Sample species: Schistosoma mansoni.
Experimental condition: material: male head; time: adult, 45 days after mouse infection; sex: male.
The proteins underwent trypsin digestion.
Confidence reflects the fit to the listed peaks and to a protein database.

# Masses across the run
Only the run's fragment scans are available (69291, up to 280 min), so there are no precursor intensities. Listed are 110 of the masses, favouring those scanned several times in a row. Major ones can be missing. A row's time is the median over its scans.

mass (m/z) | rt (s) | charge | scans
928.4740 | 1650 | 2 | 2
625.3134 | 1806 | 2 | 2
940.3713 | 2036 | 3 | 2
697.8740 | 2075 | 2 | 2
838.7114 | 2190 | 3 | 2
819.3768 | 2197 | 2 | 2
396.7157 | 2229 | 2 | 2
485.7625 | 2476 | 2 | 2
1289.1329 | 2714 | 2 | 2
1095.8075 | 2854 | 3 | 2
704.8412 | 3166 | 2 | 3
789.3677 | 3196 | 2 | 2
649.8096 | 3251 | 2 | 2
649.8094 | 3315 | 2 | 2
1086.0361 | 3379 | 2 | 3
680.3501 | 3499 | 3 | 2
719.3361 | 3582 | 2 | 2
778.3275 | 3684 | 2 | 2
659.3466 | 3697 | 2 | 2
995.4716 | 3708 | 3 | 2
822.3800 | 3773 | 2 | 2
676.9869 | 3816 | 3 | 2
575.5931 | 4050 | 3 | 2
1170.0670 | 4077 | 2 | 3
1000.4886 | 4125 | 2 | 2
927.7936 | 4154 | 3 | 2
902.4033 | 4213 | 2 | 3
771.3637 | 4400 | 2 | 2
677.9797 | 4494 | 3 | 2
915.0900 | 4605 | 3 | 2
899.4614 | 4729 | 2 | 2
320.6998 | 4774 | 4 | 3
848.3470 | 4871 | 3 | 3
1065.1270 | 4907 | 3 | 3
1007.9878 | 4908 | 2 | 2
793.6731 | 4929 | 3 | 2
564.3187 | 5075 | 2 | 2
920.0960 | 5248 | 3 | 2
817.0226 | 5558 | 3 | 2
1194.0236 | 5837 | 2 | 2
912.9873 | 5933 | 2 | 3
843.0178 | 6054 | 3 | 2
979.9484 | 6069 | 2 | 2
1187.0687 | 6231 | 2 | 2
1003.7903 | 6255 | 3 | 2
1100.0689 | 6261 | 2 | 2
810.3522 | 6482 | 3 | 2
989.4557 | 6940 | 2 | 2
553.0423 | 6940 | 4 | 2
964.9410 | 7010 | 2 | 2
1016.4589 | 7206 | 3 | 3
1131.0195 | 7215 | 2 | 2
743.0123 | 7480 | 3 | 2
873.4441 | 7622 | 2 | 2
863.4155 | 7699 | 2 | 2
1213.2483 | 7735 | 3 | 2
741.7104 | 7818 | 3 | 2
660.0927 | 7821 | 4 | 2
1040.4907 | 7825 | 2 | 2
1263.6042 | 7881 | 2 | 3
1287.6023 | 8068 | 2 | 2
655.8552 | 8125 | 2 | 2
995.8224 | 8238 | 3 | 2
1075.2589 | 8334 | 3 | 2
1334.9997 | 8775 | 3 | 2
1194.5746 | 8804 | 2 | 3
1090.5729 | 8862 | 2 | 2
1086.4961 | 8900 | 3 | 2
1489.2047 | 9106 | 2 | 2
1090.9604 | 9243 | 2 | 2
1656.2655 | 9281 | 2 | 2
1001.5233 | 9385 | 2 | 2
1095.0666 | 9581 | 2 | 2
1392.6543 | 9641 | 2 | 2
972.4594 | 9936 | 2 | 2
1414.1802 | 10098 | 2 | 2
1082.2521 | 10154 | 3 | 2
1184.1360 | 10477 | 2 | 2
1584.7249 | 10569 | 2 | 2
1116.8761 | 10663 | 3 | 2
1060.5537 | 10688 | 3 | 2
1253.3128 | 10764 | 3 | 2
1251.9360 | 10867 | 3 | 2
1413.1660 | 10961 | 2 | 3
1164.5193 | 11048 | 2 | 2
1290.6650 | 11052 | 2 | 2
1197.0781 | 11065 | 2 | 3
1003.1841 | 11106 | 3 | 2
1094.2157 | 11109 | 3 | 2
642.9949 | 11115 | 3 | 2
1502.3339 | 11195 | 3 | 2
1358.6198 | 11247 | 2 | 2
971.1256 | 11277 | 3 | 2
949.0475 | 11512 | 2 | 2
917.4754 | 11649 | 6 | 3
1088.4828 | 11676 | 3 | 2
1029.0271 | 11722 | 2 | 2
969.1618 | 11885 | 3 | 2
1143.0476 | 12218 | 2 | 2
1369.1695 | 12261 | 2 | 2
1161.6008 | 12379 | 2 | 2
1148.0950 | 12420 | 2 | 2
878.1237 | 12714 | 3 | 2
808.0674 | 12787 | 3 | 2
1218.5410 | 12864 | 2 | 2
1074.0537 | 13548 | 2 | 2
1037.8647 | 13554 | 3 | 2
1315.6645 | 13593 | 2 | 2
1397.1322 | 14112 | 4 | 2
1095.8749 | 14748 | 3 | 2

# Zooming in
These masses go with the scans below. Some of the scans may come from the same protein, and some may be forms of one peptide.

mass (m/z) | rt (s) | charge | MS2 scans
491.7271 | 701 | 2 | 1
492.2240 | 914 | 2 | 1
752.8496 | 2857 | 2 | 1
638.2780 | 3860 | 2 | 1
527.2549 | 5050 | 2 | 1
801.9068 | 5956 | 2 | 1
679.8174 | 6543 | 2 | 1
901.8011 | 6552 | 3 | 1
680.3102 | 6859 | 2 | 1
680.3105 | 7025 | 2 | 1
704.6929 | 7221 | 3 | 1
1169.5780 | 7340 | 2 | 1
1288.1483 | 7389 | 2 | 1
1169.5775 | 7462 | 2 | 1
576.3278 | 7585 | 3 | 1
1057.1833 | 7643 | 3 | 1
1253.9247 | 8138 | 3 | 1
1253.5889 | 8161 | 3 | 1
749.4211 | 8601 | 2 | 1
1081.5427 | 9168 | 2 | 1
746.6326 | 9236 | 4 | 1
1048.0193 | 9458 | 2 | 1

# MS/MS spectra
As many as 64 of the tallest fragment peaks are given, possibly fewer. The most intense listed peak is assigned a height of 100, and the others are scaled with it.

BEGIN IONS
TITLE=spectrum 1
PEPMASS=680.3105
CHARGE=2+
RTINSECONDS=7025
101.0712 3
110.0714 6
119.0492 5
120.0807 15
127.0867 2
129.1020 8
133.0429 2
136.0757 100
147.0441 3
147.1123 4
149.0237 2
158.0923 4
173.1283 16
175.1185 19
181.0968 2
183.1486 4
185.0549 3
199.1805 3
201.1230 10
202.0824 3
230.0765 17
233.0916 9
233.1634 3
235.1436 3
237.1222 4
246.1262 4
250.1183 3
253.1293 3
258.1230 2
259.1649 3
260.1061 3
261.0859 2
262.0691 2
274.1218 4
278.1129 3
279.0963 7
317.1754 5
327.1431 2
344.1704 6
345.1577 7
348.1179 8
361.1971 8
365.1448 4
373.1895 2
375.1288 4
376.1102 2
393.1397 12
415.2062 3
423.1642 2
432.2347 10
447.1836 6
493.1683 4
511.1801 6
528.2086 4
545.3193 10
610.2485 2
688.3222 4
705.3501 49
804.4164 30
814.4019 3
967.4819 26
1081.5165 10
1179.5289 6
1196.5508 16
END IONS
Best candidate: YN(deam)NYVC(cam)LAWR
Confidence: very strong
From: Tegument antigen (A12, P14202)
Assigned peaks: 133.0429 -> immonium C(cam); 136.0757 -> immonium Y; 158.0923 -> y1-NH3; 175.1185 -> y1; 202.0824 -> internal-N(deam)N-CO; 230.0765 -> internal-N(deam)N; 246.1262 -> internal-C(cam)L-CO; 250.1183 -> internal-NY-CO; 258.1230 -> internal-AW; 260.1061 -> internal-VC(cam); 261.0859 -> b2-H2O; 262.0691 -> b2-NH3; 274.1218 -> internal-C(cam)L; 278.1129 -> internal-NY; 279.0963 -> b2; 344.1704 -> y2-NH3; 345.1577 -> internal-C(cam)LA; 361.1971 -> y2; 365.1448 -> a3; 373.1895 -> internal-VC(cam)L; 375.1288 -> b3-H2O; 376.1102 -> b3-NH3; 393.1397 -> b3; 415.2062 -> y3-NH3; 432.2347 -> y3; 545.3193 -> y4; 688.3222 -> y5-NH3; 705.3501 -> y5; 804.4164 -> y6; 967.4819 -> y7; 1081.5165 -> y8; 1179.5289 -> y9-NH3; 1196.5508 -> y9

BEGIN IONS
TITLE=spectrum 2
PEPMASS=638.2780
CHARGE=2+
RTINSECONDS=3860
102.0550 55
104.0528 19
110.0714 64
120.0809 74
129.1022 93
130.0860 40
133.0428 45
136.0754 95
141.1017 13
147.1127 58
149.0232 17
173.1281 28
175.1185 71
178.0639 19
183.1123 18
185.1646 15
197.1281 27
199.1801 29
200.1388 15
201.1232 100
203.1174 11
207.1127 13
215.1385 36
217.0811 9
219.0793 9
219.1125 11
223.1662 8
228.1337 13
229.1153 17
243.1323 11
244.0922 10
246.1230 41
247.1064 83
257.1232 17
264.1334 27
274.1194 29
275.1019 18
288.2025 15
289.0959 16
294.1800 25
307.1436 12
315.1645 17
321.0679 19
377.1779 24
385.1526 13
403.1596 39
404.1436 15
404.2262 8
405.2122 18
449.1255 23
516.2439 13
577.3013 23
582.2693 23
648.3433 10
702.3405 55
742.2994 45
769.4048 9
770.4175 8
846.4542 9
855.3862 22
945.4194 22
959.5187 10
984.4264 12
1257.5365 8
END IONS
Best candidate: QYEIC(cam)C(cam)QFK
Confidence: very strong
From: Tegument antigen (A12, P14202)
Assigned peaks: 102.0550 -> immonium E; 120.0809 -> immonium F; 129.1022 -> y1-H2O; 130.0860 -> y1-NH3; 133.0428 -> immonium C(cam); 136.0754 -> immonium Y; 147.1127 -> y1; 264.1334 -> a2; 274.1194 -> b2-H2O; 275.1019 -> b2-NH3; 294.1800 -> y2; 403.1596 -> b3-H2O; 404.1436 -> b3-NH3; 404.2262 -> y3-H2O; 405.2122 -> y3-NH3; 449.1255 -> internal-C(cam)C(cam)Q; 516.2439 -> b4-H2O; 582.2693 -> y4; 742.2994 -> y5; 855.3862 -> y6; 984.4264 -> y7

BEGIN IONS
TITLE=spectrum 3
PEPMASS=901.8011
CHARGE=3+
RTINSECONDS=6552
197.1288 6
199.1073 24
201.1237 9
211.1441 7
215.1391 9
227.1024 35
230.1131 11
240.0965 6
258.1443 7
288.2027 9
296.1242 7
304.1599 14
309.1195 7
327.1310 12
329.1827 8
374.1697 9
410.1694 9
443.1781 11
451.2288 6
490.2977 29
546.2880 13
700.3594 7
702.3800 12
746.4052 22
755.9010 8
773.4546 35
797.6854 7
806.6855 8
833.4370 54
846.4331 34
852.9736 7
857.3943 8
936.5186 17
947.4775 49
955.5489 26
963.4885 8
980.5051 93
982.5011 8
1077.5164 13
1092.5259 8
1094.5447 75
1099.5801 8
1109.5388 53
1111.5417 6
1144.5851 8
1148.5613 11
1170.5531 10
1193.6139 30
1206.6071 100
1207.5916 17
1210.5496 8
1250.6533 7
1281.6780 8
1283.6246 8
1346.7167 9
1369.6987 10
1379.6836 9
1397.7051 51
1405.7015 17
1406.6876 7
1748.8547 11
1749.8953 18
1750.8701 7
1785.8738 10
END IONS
Best candidate: KVTQVVYHPSEELVFTGSPDTTLR
Confidence: strong
From: Pre-mRNA-processing factor 19 (A0A5K4F9L9)
Assigned peaks: 211.1441 -> b2-NH3; 288.2027 -> y2; 329.1827 -> internal-VTQ; 443.1781 -> internal-PSEE; 490.2977 -> y4; 702.3800 -> y6; 755.9010 -> b13^2; 846.4331 -> y8; 947.4775 -> y9; 1077.5164 -> y10-NH3; 1094.5447 -> y10; 1193.6139 -> y11; 1250.6533 -> b11-H2O; 1379.6836 -> b12-H2O; 1397.7051 -> b12; 1748.8547 -> y16

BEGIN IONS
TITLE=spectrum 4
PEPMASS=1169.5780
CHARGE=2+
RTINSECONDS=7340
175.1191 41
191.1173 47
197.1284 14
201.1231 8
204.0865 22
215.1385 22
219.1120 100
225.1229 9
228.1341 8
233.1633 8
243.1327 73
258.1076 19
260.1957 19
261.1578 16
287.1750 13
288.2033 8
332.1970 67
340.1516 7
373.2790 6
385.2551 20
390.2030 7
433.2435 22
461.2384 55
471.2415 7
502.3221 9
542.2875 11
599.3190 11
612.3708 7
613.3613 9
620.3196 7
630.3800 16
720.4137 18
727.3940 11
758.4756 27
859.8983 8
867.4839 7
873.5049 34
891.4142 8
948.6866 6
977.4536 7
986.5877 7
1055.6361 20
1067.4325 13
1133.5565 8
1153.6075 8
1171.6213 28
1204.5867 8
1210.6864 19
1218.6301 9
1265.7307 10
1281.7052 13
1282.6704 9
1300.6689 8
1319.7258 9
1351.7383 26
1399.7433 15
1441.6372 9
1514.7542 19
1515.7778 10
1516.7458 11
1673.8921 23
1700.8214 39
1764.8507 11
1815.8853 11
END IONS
Best candidate: AFLEIDADSNEM(ox)IDKQELIK
Confidence: very strong
From: Tegument antigen (A12, P14202)
Assigned peaks: 191.1173 -> a2; 219.1120 -> b2; 260.1957 -> y2; 332.1970 -> b3; 373.2790 -> y3; 390.2030 -> internal-FLE; 433.2435 -> a4; 461.2384 -> b4; 471.2415 -> internal-LEID; 502.3221 -> y4; 612.3708 -> y5-H2O; 613.3613 -> y5-NH3; 630.3800 -> y5; 758.4756 -> y6; 873.5049 -> y7; 986.5877 -> y8; 1399.7433 -> y12-CH4SO; 1700.8214 -> y15-CH4SO

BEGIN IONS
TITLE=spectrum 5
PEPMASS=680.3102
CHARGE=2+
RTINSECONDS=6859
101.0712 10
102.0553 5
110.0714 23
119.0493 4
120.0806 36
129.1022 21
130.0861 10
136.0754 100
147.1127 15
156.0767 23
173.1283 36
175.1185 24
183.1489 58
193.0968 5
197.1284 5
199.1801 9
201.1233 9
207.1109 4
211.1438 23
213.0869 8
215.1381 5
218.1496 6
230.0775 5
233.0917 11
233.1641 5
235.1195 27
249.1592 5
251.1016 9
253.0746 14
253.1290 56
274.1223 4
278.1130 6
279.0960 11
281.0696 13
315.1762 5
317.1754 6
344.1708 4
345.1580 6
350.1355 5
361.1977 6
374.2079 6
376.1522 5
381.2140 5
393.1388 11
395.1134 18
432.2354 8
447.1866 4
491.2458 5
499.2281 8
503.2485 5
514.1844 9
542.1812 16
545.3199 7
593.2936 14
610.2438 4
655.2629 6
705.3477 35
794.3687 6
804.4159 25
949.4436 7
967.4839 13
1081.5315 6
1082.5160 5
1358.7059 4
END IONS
Same precursor as scan 1, but 3 min earlier. Recurring here: scan 1's y1, y2, y3, y4, y5, y6, y7 and y8.
Best candidate: YN(deam)NYVC(cam)LAWR
Confidence: moderate
Alternative assignments: YNN(deam)YVC(cam)LAWR - very weak
From: Tegument antigen (A12, P14202)
Assigned peaks under the best match: 136.0754 -> immonium Y; 175.1185 -> y1; 251.1016 -> a2; 279.0960 -> b2; 344.1708 -> y2-NH3; 345.1580 -> internal-C(cam)LA; 361.1977 -> y2; 393.1388 -> b3; 432.2354 -> y3; 545.3199 -> y4; 655.2629 -> b5; 705.3477 -> y5; 804.4159 -> y6; 967.4839 -> y7; 1081.5315 -> y8

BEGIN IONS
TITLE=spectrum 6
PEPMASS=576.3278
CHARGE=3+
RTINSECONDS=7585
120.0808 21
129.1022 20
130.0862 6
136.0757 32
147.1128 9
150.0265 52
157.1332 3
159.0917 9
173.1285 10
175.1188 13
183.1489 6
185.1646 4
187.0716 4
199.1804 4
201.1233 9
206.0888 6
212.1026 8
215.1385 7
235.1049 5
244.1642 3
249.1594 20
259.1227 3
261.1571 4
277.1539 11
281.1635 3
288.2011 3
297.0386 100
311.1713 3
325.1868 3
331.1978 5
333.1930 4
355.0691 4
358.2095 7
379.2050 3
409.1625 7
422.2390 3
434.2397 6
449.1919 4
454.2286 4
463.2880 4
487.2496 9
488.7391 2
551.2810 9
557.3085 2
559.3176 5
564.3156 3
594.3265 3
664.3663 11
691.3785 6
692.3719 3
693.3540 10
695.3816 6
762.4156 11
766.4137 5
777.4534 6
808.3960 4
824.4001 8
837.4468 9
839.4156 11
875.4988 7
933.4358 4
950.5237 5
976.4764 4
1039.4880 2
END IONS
Best candidate: LPPNIEIIAATMSKTK
Confidence: strong
From: Tegument antigen (A12, P14202)
Assigned peaks: 129.1022 -> y1-H2O; 130.0862 -> y1-NH3; 147.1128 -> y1; 183.1489 -> a2; 422.2390 -> b4; 463.2880 -> y4; 594.3265 -> y5; 664.3663 -> b6; 695.3816 -> y6; 766.4137 -> y7; 777.4534 -> b7; 837.4468 -> y8; 950.5237 -> y9

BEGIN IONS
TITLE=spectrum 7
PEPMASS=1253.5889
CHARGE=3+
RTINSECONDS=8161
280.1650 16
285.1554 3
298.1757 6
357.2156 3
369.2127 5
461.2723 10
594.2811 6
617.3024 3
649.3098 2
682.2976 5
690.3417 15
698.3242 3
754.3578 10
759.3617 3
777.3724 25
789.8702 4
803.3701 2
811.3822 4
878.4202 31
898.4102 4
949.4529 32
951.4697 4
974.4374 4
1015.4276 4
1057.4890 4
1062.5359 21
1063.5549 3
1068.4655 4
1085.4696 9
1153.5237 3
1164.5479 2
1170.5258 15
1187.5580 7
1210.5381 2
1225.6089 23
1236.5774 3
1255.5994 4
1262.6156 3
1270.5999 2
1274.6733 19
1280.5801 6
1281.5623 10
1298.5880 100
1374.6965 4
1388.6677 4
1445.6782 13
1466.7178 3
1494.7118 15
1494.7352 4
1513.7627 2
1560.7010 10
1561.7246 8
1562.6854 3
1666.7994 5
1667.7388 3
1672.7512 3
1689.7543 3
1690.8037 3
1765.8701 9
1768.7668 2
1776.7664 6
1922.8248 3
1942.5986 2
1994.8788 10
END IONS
Best candidate: NVANFAHGSGTNQPVTAVAFSENGYYLATSGGDSQVK
Confidence: very strong
From: Pre-mRNA-processing factor 19 (A0A5K4F9L9)
Assigned peaks: 280.1650 -> internal-PVT-H2O; 285.1554 -> b3; 298.1757 -> internal-PVT; 357.2156 -> y3-NH3; 369.2127 -> internal-PVTA; 461.2723 -> y4; 617.3024 -> b6; 690.3417 -> y7; 698.3242 -> b14^2; 754.3578 -> b7; 759.3617 -> y8-H2O; 777.3724 -> y8; 789.8702 -> b16-NH3^2; 811.3822 -> b8; 878.4202 -> y9; 898.4102 -> b9; 949.4529 -> y10; 1062.5359 -> y11; 1170.5258 -> b12; 1225.6089 -> y12; 1280.5801 -> b13-H2O; 1281.5623 -> b13-NH3; 1298.5880 -> b13; 1388.6677 -> y13; 1445.6782 -> y14; 1466.7178 -> a15; 1494.7118 -> b15; 1666.7994 -> b17; 1765.8701 -> b18

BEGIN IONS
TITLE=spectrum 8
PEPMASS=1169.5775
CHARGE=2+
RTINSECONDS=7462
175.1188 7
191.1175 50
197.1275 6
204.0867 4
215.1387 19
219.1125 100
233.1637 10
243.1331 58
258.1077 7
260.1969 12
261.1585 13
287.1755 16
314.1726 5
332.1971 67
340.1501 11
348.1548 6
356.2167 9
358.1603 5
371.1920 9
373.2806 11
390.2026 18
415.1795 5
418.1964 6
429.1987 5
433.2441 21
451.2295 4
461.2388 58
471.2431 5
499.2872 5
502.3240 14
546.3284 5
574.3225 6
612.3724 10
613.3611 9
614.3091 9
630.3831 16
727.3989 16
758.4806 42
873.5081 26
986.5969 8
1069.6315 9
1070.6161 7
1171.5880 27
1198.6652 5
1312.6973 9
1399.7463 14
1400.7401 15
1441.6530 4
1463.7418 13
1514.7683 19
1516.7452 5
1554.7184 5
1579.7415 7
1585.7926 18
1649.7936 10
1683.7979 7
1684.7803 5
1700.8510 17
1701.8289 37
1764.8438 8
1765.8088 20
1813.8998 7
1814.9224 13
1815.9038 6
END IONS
Same precursor as scan 4, but 2 min later. Recurring here: that scan's b4, y2, y3, y4, y5, y6, y7 and y8.
Best candidate: AFLEIDADSNEM(ox)IDKQELIK
Confidence: very strong
From: Tegument antigen (A12, P14202)
Assigned peaks: 191.1175 -> a2; 215.1387 -> internal-LE-CO; 219.1125 -> b2; 233.1637 -> internal-FL-CO; 243.1331 -> internal-LE; 258.1077 -> internal-QE; 260.1969 -> y2; 261.1585 -> internal-FL; 332.1971 -> b3; 340.1501 -> internal-EID-H2O; 356.2167 -> internal-LEI; 358.1603 -> internal-EID; 371.1920 -> internal-QEL; 373.2806 -> y3; 390.2026 -> internal-FLE; 415.1795 -> internal-IDAD; 429.1987 -> internal-EIDA; 433.2441 -> a4; 461.2388 -> b4; 471.2431 -> internal-LEID; 499.2872 -> internal-KQEL; 502.3240 -> y4; 546.3284 -> a5; 574.3225 -> b5; 612.3724 -> y5-H2O; 613.3611 -> y5-NH3; 630.3831 -> y5; 758.4806 -> y6; 873.5081 -> y7; 986.5969 -> y8; 1069.6315 -> y9-CH4SO; 1198.6652 -> y10-CH4SO; 1399.7463 -> y12-CH4SO; 1400.7401 -> y12-CH4SO+i; 1463.7418 -> y12; 1514.7683 -> y13-CH4SO; 1649.7936 -> y14; 1764.8438 -> y15

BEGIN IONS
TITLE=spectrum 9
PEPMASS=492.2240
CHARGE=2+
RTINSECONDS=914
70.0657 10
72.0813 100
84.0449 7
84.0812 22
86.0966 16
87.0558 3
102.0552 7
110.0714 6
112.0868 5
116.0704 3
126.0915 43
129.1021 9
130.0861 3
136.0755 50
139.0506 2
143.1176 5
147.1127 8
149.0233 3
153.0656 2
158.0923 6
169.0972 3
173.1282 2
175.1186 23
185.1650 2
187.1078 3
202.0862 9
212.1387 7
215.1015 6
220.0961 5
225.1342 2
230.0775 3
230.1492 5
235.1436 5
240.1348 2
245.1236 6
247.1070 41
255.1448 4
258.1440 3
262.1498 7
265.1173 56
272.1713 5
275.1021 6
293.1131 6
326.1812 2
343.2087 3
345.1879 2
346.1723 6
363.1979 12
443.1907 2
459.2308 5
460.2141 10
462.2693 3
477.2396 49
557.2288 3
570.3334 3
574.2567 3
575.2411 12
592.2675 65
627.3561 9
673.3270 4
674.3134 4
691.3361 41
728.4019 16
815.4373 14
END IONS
Best candidate: EYVDNTSR
Confidence: very strong
From: Tegument antigen (A12, P14202)
Assigned peaks: 72.0813 -> immonium V; 84.0449 -> immonium E-H2O; 87.0558 -> immonium N; 102.0552 -> a1; 112.0868 -> immonium R-NH3; 136.0755 -> immonium Y; 158.0923 -> y1-NH3; 175.1186 -> y1; 187.1078 -> internal-VD-CO; 215.1015 -> internal-VD; 230.0775 -> internal-DN; 245.1236 -> y2-NH3; 262.1498 -> y2; 265.1173 -> a2; 275.1021 -> b2-H2O; 293.1131 -> b2; 345.1879 -> y3-H2O; 346.1723 -> y6^2; 363.1979 -> y3; 459.2308 -> y4-H2O; 460.2141 -> y4-NH3; 477.2396 -> y4; 574.2567 -> y5-H2O; 575.2411 -> y5-NH3; 592.2675 -> y5; 673.3270 -> y6-H2O; 674.3134 -> y6-NH3; 691.3361 -> y6

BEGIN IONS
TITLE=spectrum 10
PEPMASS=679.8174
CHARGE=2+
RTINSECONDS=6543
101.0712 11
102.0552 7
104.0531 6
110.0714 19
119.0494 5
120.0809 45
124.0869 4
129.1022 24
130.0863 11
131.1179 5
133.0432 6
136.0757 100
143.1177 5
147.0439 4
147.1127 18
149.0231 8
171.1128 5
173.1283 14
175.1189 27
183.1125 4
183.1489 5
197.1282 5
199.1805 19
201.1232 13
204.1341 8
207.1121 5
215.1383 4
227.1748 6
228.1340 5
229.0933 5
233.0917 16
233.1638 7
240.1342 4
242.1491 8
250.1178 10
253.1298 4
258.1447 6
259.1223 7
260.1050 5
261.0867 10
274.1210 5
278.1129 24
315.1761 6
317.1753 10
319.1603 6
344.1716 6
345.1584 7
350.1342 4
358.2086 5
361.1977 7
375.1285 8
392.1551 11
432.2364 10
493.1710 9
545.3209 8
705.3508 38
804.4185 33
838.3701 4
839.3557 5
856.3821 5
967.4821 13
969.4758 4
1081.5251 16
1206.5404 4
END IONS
Against scan 1, the neutral mass is about 0.99 Da lighter. Shared peaks include that scan's y1, y2, y3, y4, y5, y6, y7 and y8. Shifted by that mass: that scan's b2 to 278.1129, b3 to 392.1551.
Best candidate: YNNYVC(cam)LAWR
Confidence: very strong
From: Tegument antigen (A12, P14202)
Assigned peaks: 133.0432 -> immonium C(cam); 136.0757 -> immonium Y; 175.1189 -> y1; 229.0933 -> internal-NN; 250.1178 -> a2; 260.1050 -> b2-H2O; 261.0867 -> b2-NH3; 274.1210 -> internal-C(cam)L; 278.1129 -> b2; 344.1716 -> y2-NH3; 345.1584 -> internal-C(cam)LA; 361.1977 -> y2; 375.1285 -> b3-NH3; 392.1551 -> b3; 432.2364 -> y3; 545.3209 -> y4; 705.3508 -> y5; 804.4185 -> y6; 967.4821 -> y7; 1081.5251 -> y8

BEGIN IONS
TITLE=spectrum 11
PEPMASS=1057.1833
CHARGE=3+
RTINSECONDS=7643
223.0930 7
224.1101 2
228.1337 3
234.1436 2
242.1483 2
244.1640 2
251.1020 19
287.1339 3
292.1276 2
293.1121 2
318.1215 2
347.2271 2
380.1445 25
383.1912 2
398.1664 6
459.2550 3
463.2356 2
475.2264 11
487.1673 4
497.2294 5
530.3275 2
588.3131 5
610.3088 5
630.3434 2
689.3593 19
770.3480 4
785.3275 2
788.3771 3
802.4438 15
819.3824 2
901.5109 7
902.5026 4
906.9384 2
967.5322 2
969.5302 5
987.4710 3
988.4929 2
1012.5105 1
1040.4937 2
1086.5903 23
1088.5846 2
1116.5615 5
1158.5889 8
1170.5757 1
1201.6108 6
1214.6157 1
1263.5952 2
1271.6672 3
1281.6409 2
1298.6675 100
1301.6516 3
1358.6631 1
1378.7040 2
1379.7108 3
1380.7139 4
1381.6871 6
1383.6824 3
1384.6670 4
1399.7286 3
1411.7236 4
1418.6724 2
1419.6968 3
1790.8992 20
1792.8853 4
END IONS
Best candidate: AISEYQQLANHVGLHSASM(ox)PGINC(cam)LDISK
Confidence: weak
From: Pre-mRNA-processing factor 19 (A0A5K4F9L9), if the peptide is right
Assigned peaks: 234.1436 -> y2; 244.1640 -> a3; 347.2271 -> y3; 383.1912 -> b4-H2O; 987.4710 -> b9-NH3; 1116.5615 -> y10; 1263.5952 -> y11; 1411.7236 -> b13

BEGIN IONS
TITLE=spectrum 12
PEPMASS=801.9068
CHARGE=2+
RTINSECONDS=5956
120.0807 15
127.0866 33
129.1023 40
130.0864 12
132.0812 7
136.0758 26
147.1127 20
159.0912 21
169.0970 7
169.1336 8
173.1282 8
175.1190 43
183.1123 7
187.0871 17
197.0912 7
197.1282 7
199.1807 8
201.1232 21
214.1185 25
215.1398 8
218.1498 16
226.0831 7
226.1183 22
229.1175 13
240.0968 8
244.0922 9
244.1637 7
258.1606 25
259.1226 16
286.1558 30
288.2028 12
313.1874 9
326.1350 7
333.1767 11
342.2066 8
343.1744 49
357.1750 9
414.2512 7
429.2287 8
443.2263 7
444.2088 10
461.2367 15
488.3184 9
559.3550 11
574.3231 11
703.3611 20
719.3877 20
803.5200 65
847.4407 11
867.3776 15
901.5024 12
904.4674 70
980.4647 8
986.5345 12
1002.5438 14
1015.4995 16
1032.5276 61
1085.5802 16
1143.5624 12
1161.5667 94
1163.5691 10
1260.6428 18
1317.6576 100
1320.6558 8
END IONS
Best candidate: VWGVEQGQC(cam)ASIIR
Confidence: very strong
From: Pre-mRNA-processing factor 19 (A0A5K4F9L9)
Assigned peaks: 159.0912 -> immonium W; 173.1282 -> internal-SI-CO; 175.1190 -> y1; 183.1123 -> internal-SI-H2O; 201.1232 -> internal-SI; 229.1175 -> internal-VE; 258.1606 -> a2; 286.1558 -> b2; 288.2028 -> y2; 343.1744 -> b3; 357.1750 -> internal-VEQ; 488.3184 -> y4; 559.3550 -> y5; 719.3877 -> y6; 847.4407 -> y7; 904.4674 -> y8; 1015.4995 -> y9-NH3; 1032.5276 -> y9; 1143.5624 -> y10-H2O; 1161.5667 -> y10; 1260.6428 -> y11; 1317.6576 -> y12

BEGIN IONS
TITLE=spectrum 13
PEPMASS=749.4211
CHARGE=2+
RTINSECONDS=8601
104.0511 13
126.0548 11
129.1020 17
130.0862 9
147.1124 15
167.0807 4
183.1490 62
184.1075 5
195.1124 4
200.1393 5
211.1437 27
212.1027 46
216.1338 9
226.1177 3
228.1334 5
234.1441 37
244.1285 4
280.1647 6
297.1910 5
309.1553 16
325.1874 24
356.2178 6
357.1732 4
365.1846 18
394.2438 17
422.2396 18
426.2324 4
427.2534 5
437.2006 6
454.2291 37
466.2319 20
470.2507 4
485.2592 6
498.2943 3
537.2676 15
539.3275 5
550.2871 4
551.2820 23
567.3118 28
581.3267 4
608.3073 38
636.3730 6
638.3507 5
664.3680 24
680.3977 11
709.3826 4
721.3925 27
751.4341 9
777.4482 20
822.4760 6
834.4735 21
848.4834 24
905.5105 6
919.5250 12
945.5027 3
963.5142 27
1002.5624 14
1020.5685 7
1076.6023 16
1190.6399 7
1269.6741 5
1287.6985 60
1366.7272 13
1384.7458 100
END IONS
Compared with scan 6, the neutral mass is about 229.13 Da lighter. The peaks in common include that scan's b4, b6, b7 and y1. Shifted by that mass: scan 6's y5 to 365.1846 (y3 here), y7 to 537.2676 (y5 here), y8 to 608.3073 (y6 here), y9 to 721.3925 (y7 here).
Best candidate: LPPNIEIIAATMSK
Confidence: very strong
From: Tegument antigen (A12, P14202)
Assigned peaks: 104.0511 -> immonium M; 129.1020 -> y1-H2O; 130.0862 -> y1-NH3; 147.1124 -> y1; 183.1490 -> a2; 184.1075 -> internal-PN-CO; 195.1124 -> internal-PP; 200.1393 -> internal-NI-CO; 211.1437 -> b2; 212.1027 -> internal-PN; 216.1338 -> y2-H2O; 226.1177 -> internal-AAT-H2O; 228.1334 -> internal-NI; 234.1441 -> y2; 244.1285 -> internal-AAT; 309.1553 -> internal-PPN; 325.1874 -> internal-PNI; 356.2178 -> internal-IEI; 357.1732 -> internal-NIE; 365.1846 -> y3; 394.2438 -> a4; 422.2396 -> b4; 427.2534 -> internal-EIIA; 454.2291 -> internal-PNIE; 466.2319 -> y4; 537.2676 -> y5; 551.2820 -> internal-PPNIE; 567.3118 -> internal-PNIEI; 608.3073 -> y6; 636.3730 -> a6; 664.3680 -> b6; 680.3977 -> internal-PNIEII; 721.3925 -> y7; 777.4482 -> b7; 834.4735 -> y8; 945.5027 -> y9-H2O; 963.5142 -> y9; 1076.6023 -> y10; 1190.6399 -> y11; 1269.6741 -> y12-H2O; 1287.6985 -> y12; 1366.7272 -> y13-H2O; 1384.7458 -> y13

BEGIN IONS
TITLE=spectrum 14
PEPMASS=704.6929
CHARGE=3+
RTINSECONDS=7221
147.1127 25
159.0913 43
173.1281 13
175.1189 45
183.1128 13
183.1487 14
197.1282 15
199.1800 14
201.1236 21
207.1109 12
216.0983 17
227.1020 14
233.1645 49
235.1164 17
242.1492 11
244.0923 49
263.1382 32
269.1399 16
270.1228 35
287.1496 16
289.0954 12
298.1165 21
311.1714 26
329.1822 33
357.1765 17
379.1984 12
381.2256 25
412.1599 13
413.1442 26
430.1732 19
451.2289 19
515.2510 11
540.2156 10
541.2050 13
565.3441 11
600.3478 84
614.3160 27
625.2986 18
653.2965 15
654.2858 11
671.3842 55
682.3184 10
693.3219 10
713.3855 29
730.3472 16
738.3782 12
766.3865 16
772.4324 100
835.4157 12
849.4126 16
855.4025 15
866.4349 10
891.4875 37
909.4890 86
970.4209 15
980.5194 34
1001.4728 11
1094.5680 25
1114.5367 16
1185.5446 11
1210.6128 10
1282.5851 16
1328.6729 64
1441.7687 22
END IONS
Best candidate: QWDQLISFNAHTAPATGVR
Confidence: very strong
From: Pre-mRNA-processing factor 19 (A0A5K4F9L9)
Assigned peaks: 159.0913 -> immonium W; 173.1281 -> internal-IS-CO; 175.1189 -> y1; 183.1128 -> internal-IS-H2O; 201.1236 -> internal-IS; 216.0983 -> internal-DQ-CO; 242.1492 -> internal-QL; 244.0923 -> internal-DQ; 287.1496 -> a2; 298.1165 -> b2-NH3; 329.1822 -> internal-ATGV; 357.1765 -> internal-DQL; 412.1599 -> b3-H2O; 413.1442 -> b3-NH3; 430.1732 -> b3; 540.2156 -> b4-H2O; 541.2050 -> b4-NH3; 600.3478 -> y6; 654.2858 -> b5-NH3; 671.3842 -> y7; 766.3865 -> b6-H2O; 772.4324 -> y8; 891.4875 -> y9-H2O; 909.4890 -> y9; 980.5194 -> y10; 1001.4728 -> b8-NH3; 1094.5680 -> y11; 1114.5367 -> b9-H2O; 1328.6729 -> y13; 1441.7687 -> y14
Another precursor seems to contribute: KPSSDVVC(cam)QVGSVMESSGIQIDEPHK/4 at m/z 704.09, with 147.1127 -> y1; 381.2256 -> y3; 614.3160 -> b6; 625.2986 -> y5; 713.3855 -> b7; 738.3782 -> y6; 866.4349 -> y7; 1210.6128 -> y11

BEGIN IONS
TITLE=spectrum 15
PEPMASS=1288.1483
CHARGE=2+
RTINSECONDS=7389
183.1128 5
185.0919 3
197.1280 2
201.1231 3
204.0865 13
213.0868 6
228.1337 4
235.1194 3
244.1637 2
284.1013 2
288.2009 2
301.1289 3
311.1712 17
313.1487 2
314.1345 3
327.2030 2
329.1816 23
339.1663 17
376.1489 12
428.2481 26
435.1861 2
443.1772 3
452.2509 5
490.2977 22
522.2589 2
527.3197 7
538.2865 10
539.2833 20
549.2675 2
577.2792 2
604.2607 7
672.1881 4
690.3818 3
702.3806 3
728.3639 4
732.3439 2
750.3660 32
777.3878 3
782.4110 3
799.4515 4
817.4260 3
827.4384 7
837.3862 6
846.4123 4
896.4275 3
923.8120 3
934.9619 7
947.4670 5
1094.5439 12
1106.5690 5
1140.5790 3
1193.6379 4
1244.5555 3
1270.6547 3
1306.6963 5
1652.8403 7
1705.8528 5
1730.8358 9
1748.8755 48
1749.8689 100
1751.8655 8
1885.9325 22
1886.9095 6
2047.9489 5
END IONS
Compared with scan 3, this peptide measures about 128.10 Da lighter. The peaks in common include scan 3's y2, y4, y6, y9, y10 and y16.
Best candidate: VTQVVYHPSEELVFTGSPDTTLR
Confidence: strong
From: Pre-mRNA-processing factor 19 (A0A5K4F9L9)
Assigned peaks: 183.1128 -> b2-H2O; 185.0919 -> internal-PS; 201.1231 -> b2; 213.0868 -> internal-PD; 228.1337 -> internal-QV; 235.1194 -> internal-HP; 288.2009 -> y2; 301.1289 -> internal-YH; 311.1712 -> b3-H2O; 314.1345 -> internal-PSE; 327.2030 -> internal-QVV; 329.1816 -> b3; 428.2481 -> b4; 443.1772 -> internal-PSEE; 490.2977 -> y4; 527.3197 -> b5; 690.3818 -> b6; 702.3806 -> y6; 827.4384 -> b7; 934.9619 -> y17-NH3^2; 947.4670 -> y9; 1094.5439 -> y10; 1140.5790 -> b10; 1306.6963 -> y12; 1730.8358 -> y16-H2O; 1748.8755 -> y16; 1749.8689 -> y16+i; 1885.9325 -> y17

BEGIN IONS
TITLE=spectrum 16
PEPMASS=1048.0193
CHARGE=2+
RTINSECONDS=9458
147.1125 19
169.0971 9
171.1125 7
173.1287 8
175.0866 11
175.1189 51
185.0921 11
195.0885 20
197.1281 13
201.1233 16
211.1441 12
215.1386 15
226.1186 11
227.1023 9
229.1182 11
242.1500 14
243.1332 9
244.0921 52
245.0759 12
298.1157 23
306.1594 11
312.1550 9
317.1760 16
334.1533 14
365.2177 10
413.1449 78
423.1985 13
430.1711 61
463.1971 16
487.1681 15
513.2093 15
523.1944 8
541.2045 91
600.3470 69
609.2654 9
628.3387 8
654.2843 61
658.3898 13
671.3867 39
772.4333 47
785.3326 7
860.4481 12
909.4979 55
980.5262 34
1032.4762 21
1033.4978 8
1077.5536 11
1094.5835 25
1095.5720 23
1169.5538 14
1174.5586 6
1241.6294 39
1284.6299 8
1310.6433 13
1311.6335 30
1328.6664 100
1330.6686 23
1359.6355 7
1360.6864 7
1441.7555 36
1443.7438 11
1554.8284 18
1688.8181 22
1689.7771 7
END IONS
Against scan 14, this peptide measures about 17.03 Da lighter. The peaks in common include scan 14's y6, y7, y8, y9, y10, y11, y13 and y14. Moved by the same mass: that scan's b3 to 413.1449.
Best candidate: (pyro)-QWDQLISFNAHTAPATGVR
Confidence: very strong
From: Pre-mRNA-processing factor 19 (A0A5K4F9L9)
Assigned peaks: 169.0971 -> internal-AP; 173.1287 -> internal-IS-CO; 175.1189 -> y1; 201.1233 -> internal-IS; 242.1500 -> internal-QL; 244.0921 -> internal-DQ; 298.1157 -> b2; 413.1449 -> b3; 430.1711 -> internal-WDQ; 513.2093 -> a4; 523.1944 -> b4-H2O; 541.2045 -> b4; 600.3470 -> y6; 654.2843 -> b5; 671.3867 -> y7; 772.4333 -> y8; 909.4979 -> y9; 980.5262 -> y10; 1077.5536 -> y11-NH3; 1094.5835 -> y11; 1241.6294 -> y12; 1310.6433 -> y13-H2O; 1311.6335 -> y13-NH3; 1328.6664 -> y13; 1441.7555 -> y14; 1554.8284 -> y15

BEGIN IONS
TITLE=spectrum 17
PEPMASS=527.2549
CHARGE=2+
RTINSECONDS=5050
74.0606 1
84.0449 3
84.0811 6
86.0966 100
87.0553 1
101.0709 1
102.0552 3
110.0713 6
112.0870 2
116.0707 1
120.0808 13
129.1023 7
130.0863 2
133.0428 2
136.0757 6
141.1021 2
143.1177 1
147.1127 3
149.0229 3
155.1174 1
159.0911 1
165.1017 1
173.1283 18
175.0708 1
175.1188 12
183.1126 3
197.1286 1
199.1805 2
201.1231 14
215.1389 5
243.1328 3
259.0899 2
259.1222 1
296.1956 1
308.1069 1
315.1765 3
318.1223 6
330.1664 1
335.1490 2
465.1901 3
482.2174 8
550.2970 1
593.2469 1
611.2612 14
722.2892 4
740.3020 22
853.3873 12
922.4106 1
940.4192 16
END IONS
Best candidate: ISIEEFC(cam)R
Confidence: very strong
From: Tegument antigen (A12, P14202)
Assigned peaks: 84.0449 -> immonium E-H2O; 86.0966 -> immonium L/I; 102.0552 -> immonium E; 112.0870 -> immonium R-NH3; 120.0808 -> immonium F; 133.0428 -> immonium C(cam); 173.1283 -> a2; 175.1188 -> y1; 183.1126 -> b2-H2O; 201.1231 -> b2; 215.1389 -> internal-IE-CO; 243.1328 -> internal-IE; 259.0899 -> internal-EE; 296.1956 -> b3-H2O; 308.1069 -> internal-FC(cam); 318.1223 -> y2-NH3; 330.1664 -> internal-SIE; 335.1490 -> y2; 465.1901 -> y3-NH3; 482.2174 -> y3; 593.2469 -> y4-H2O; 611.2612 -> y4; 722.2892 -> y5-H2O; 740.3020 -> y5; 853.3873 -> y6; 922.4106 -> y7-H2O; 940.4192 -> y7

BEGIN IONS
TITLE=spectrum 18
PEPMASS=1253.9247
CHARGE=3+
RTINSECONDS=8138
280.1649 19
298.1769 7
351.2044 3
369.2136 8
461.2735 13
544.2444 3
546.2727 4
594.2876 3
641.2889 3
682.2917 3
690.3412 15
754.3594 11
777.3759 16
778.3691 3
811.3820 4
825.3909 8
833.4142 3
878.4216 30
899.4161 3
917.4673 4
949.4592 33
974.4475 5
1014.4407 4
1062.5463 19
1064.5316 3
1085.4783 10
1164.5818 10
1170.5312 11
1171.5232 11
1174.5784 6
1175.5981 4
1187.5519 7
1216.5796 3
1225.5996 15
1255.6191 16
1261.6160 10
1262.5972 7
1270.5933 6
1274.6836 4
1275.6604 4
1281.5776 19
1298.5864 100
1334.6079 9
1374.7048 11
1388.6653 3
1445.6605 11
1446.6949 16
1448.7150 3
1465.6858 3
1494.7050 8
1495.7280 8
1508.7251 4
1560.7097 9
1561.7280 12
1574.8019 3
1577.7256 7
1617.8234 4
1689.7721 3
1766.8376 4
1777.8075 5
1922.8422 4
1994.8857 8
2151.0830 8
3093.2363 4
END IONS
Relative to scan 7, the neutral mass is about 1.01 Da heavier. Recurring here: that scan's y4, y7, y8, y9, y10, y11, y12 and y13.
Best candidate: NVANFAHGSGTNQPVTAVAFSEN(deam)GYYLATSGGDSQVK
Confidence: strong
From: Pre-mRNA-processing factor 19 (A0A5K4F9L9)
Assigned peaks: 280.1649 -> internal-PVT-H2O; 298.1769 -> internal-PVT; 369.2136 -> internal-PVTA; 461.2735 -> y4; 546.2727 -> b5; 641.2889 -> b13-NH3^2; 690.3412 -> y7; 754.3594 -> b7; 777.3759 -> y8; 811.3820 -> b8; 825.3909 -> b17-NH3^2; 878.4216 -> y9; 949.4592 -> y10; 1062.5463 -> y11; 1170.5312 -> b12; 1225.5996 -> y12; 1270.5933 -> a13; 1281.5776 -> b13-NH3; 1298.5864 -> b13; 1388.6653 -> y13; 1494.7050 -> b15; 1560.7097 -> y15; 1577.7256 -> b16-H2O; 1689.7721 -> y16; 1994.8857 -> y19

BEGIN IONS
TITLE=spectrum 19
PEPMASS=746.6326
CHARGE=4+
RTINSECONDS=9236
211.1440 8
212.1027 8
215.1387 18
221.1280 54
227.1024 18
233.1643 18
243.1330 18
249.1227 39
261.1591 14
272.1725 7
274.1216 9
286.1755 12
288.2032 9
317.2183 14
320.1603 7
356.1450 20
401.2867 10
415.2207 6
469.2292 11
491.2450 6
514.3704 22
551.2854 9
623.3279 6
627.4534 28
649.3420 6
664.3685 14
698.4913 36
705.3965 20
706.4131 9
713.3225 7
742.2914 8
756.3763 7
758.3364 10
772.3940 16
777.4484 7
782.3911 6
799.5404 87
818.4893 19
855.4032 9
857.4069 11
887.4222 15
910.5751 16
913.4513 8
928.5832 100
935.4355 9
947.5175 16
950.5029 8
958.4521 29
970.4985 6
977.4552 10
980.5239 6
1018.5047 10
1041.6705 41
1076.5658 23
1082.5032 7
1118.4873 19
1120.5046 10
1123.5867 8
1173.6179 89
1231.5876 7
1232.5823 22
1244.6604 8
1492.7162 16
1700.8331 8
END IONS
Compared with scan 13, this peptide measures about 1485.67 Da heavier. Recurring here: scan 13's b2, b6 and b7.
Best candidate: LPPNIEIIAATMSKTKQYEIC(cam)C(cam)QFK
Confidence: weak
From: Tegument antigen (A12, P14202), if the peptide is right
Assigned peaks: 211.1440 -> b2; 664.3685 -> b6; 742.2914 -> y5; 777.4484 -> b7

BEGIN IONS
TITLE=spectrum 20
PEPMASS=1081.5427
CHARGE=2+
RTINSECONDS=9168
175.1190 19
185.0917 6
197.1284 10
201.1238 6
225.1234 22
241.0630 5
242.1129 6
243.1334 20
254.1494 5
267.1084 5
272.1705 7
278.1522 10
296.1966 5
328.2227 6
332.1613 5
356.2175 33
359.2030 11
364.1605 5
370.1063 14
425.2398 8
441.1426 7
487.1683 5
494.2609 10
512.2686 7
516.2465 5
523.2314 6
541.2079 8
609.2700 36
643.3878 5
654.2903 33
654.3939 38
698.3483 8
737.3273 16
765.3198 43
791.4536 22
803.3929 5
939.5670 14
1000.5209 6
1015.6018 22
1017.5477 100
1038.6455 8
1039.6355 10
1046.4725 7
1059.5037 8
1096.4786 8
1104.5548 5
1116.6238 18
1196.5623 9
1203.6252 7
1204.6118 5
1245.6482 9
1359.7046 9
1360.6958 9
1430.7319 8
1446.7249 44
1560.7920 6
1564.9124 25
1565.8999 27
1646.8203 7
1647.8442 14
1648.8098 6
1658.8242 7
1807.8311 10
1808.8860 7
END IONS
Best candidate: (ac)-SLLC(cam)SLSNEVPEHPVVSPR
Confidence: strong
From: Pre-mRNA-processing factor 19 (A0A5K4F9L9)
Assigned peaks: 175.1190 -> y1; 185.0917 -> internal-SP; 197.1284 -> internal-VP; 201.1238 -> internal-SL; 225.1234 -> b2-H2O; 243.1334 -> b2; 267.1084 -> internal-EH; 272.1705 -> y2; 296.1966 -> internal-PVV; 328.2227 -> a3; 356.2175 -> b3; 359.2030 -> y3; 364.1605 -> internal-PEH; 516.2465 -> b4; 654.3939 -> y6; 698.3483 -> b6-H2O; 791.4536 -> y7; 803.3929 -> b7; 1000.5209 -> y9-NH3; 1017.5477 -> y9; 1046.4725 -> b9; 1116.6238 -> y10; 1245.6482 -> y11; 1359.7046 -> y12; 1446.7249 -> y13; 1646.8203 -> y15

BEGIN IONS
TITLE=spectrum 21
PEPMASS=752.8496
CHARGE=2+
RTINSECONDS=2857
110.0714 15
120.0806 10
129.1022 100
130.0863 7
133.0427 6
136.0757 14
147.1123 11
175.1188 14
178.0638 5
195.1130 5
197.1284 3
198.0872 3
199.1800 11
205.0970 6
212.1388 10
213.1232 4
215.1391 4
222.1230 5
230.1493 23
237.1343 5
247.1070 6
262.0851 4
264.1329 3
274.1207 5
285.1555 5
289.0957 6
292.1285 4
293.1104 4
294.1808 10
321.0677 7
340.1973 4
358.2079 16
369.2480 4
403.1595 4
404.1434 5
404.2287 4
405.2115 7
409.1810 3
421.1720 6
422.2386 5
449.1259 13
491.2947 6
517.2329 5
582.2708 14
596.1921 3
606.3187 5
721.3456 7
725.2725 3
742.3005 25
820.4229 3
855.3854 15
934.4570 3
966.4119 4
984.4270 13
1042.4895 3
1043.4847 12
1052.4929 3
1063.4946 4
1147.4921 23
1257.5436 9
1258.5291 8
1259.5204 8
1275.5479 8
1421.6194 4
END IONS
Compared with scan 2, the neutral mass is about 229.14 Da heavier. The peaks in common include scan 2's y1, y2, y4, y5, y6 and y7.
Best candidate: TKQYEIC(cam)C(cam)QFK
Confidence: very strong
From: Tegument antigen (A12, P14202)
Assigned peaks: 120.0806 -> immonium F; 129.1022 -> y1-H2O; 130.0863 -> y1-NH3; 133.0427 -> immonium C(cam); 136.0757 -> immonium Y; 147.1123 -> y1; 212.1388 -> b2-H2O; 213.1232 -> b2-NH3; 230.1493 -> b2; 264.1329 -> internal-QY-CO; 274.1207 -> internal-IC(cam); 289.0957 -> internal-C(cam)Q; 292.1285 -> internal-QY; 293.1104 -> internal-YE; 294.1808 -> y2; 321.0677 -> internal-C(cam)C(cam); 340.1973 -> b3-H2O; 358.2079 -> b3; 403.1595 -> internal-QYE-H2O; 404.2287 -> y3-H2O; 405.2115 -> y3-NH3; 421.1720 -> internal-QYE; 422.2386 -> y3; 449.1259 -> internal-C(cam)C(cam)Q; 582.2708 -> y4; 596.1921 -> internal-C(cam)C(cam)QF; 725.2725 -> y5-NH3; 742.3005 -> y5; 855.3854 -> y6; 966.4119 -> y7-H2O; 984.4270 -> y7; 1147.4921 -> y8; 1257.5436 -> y9-H2O; 1258.5291 -> y9-NH3; 1275.5479 -> y9

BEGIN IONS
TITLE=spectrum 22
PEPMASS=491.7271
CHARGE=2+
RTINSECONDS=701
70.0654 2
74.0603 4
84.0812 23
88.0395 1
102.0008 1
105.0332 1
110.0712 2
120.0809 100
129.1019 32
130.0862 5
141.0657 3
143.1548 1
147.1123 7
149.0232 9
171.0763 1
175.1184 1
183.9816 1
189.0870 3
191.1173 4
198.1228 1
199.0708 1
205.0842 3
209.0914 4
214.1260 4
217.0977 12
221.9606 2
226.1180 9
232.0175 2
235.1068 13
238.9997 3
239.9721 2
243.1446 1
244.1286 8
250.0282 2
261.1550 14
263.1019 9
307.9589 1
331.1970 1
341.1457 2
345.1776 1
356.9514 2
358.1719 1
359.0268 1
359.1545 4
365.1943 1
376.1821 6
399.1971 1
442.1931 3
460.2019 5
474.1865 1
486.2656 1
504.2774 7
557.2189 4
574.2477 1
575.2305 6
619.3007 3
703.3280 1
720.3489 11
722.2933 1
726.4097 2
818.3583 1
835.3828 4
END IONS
Best candidate: FDTDKDNK
Confidence: very strong
From: Tegument antigen (A12, P14202)
Assigned peaks: 74.0603 -> immonium T; 84.0812 -> immonium K-NH3; 88.0395 -> immonium D; 120.0809 -> immonium F; 129.1019 -> y1-H2O; 130.0862 -> y1-NH3; 147.1123 -> y1; 235.1068 -> a2; 243.1446 -> y2-H2O; 244.1286 -> y2-NH3; 261.1550 -> y2; 263.1019 -> b2; 345.1776 -> internal-TDK; 358.1719 -> y3-H2O; 359.1545 -> y3-NH3; 376.1821 -> y3; 460.2019 -> internal-DTDK; 486.2656 -> y4-H2O; 504.2774 -> y4; 619.3007 -> y5; 703.3280 -> y6-NH3; 720.3489 -> y6; 722.2933 -> b6; 818.3583 -> y7-NH3; 835.3828 -> y7

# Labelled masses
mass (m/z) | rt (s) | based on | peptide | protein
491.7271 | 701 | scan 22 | FDTDKDNK | A12
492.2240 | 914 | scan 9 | EYVDNTSR | A12
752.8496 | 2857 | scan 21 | TKQYEIC(cam)C(cam)QFK | A12
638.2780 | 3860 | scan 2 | QYEIC(cam)C(cam)QFK | A12
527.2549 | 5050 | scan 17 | ISIEEFC(cam)R | A12
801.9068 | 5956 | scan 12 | VWGVEQGQC(cam)ASIIR | Pre-mRNA-processing factor 19 (A0A5K4F9L9)
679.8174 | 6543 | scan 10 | YNNYVC(cam)LAWR | A12
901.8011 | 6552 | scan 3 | KVTQVVYHPSEELVFTGSPDTTLR | Pre-mRNA-processing factor 19 (A0A5K4F9L9)
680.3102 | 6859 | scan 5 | YN(deam)NYVC(cam)LAWR (site uncertain) | A12
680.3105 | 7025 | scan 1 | YN(deam)NYVC(cam)LAWR | A12
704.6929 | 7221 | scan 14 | QWDQLISFNAHTAPATGVR | Pre-mRNA-processing factor 19 (A0A5K4F9L9)
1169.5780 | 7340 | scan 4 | AFLEIDADSNEM(ox)IDKQELIK | A12
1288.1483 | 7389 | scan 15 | VTQVVYHPSEELVFTGSPDTTLR | Pre-mRNA-processing factor 19 (A0A5K4F9L9)
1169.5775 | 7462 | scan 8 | AFLEIDADSNEM(ox)IDKQELIK | A12
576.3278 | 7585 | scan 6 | LPPNIEIIAATMSKTK | A12
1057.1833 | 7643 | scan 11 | AISEYQQLANHVGLHSASM(ox)PGINC(cam)LDISK (uncertain) | Pre-mRNA-processing factor 19 (A0A5K4F9L9), if the peptide is right
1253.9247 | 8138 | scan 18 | NVANFAHGSGTNQPVTAVAFSEN(deam)GYYLATSGGDSQVK | Pre-mRNA-processing factor 19 (A0A5K4F9L9)
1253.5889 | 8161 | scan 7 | NVANFAHGSGTNQPVTAVAFSENGYYLATSGGDSQVK | Pre-mRNA-processing factor 19 (A0A5K4F9L9)
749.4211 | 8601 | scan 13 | LPPNIEIIAATMSK | A12
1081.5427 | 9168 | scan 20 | (ac)-SLLC(cam)SLSNEVPEHPVVSPR | Pre-mRNA-processing factor 19 (A0A5K4F9L9)
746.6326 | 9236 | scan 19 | LPPNIEIIAATMSKTKQYEIC(cam)C(cam)QFK (uncertain) | A12, if the peptide is right
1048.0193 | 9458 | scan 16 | (pyro)-QWDQLISFNAHTAPATGVR | Pre-mRNA-processing factor 19 (A0A5K4F9L9)

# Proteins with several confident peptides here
- Scans 1, 2, 4, 5, 6, 8, 9, 10, 13, 17, 21 and 22: 9 peptides of Tegument antigen (A12, P14202). These scans cover residues 16-35, 54-69, 96-128 and 177-186 of its 190 residues. Scan 19 may belong here too.
- Scans 3, 7, 12, 14, 15, 16, 18 and 20: 6 peptides of Pre-mRNA-processing factor 19 (A0A5K4F9L9). These scans cover residues 2-20, 287-324, 408-444 and 494-512 of its 534 residues. Scan 11 may belong here too.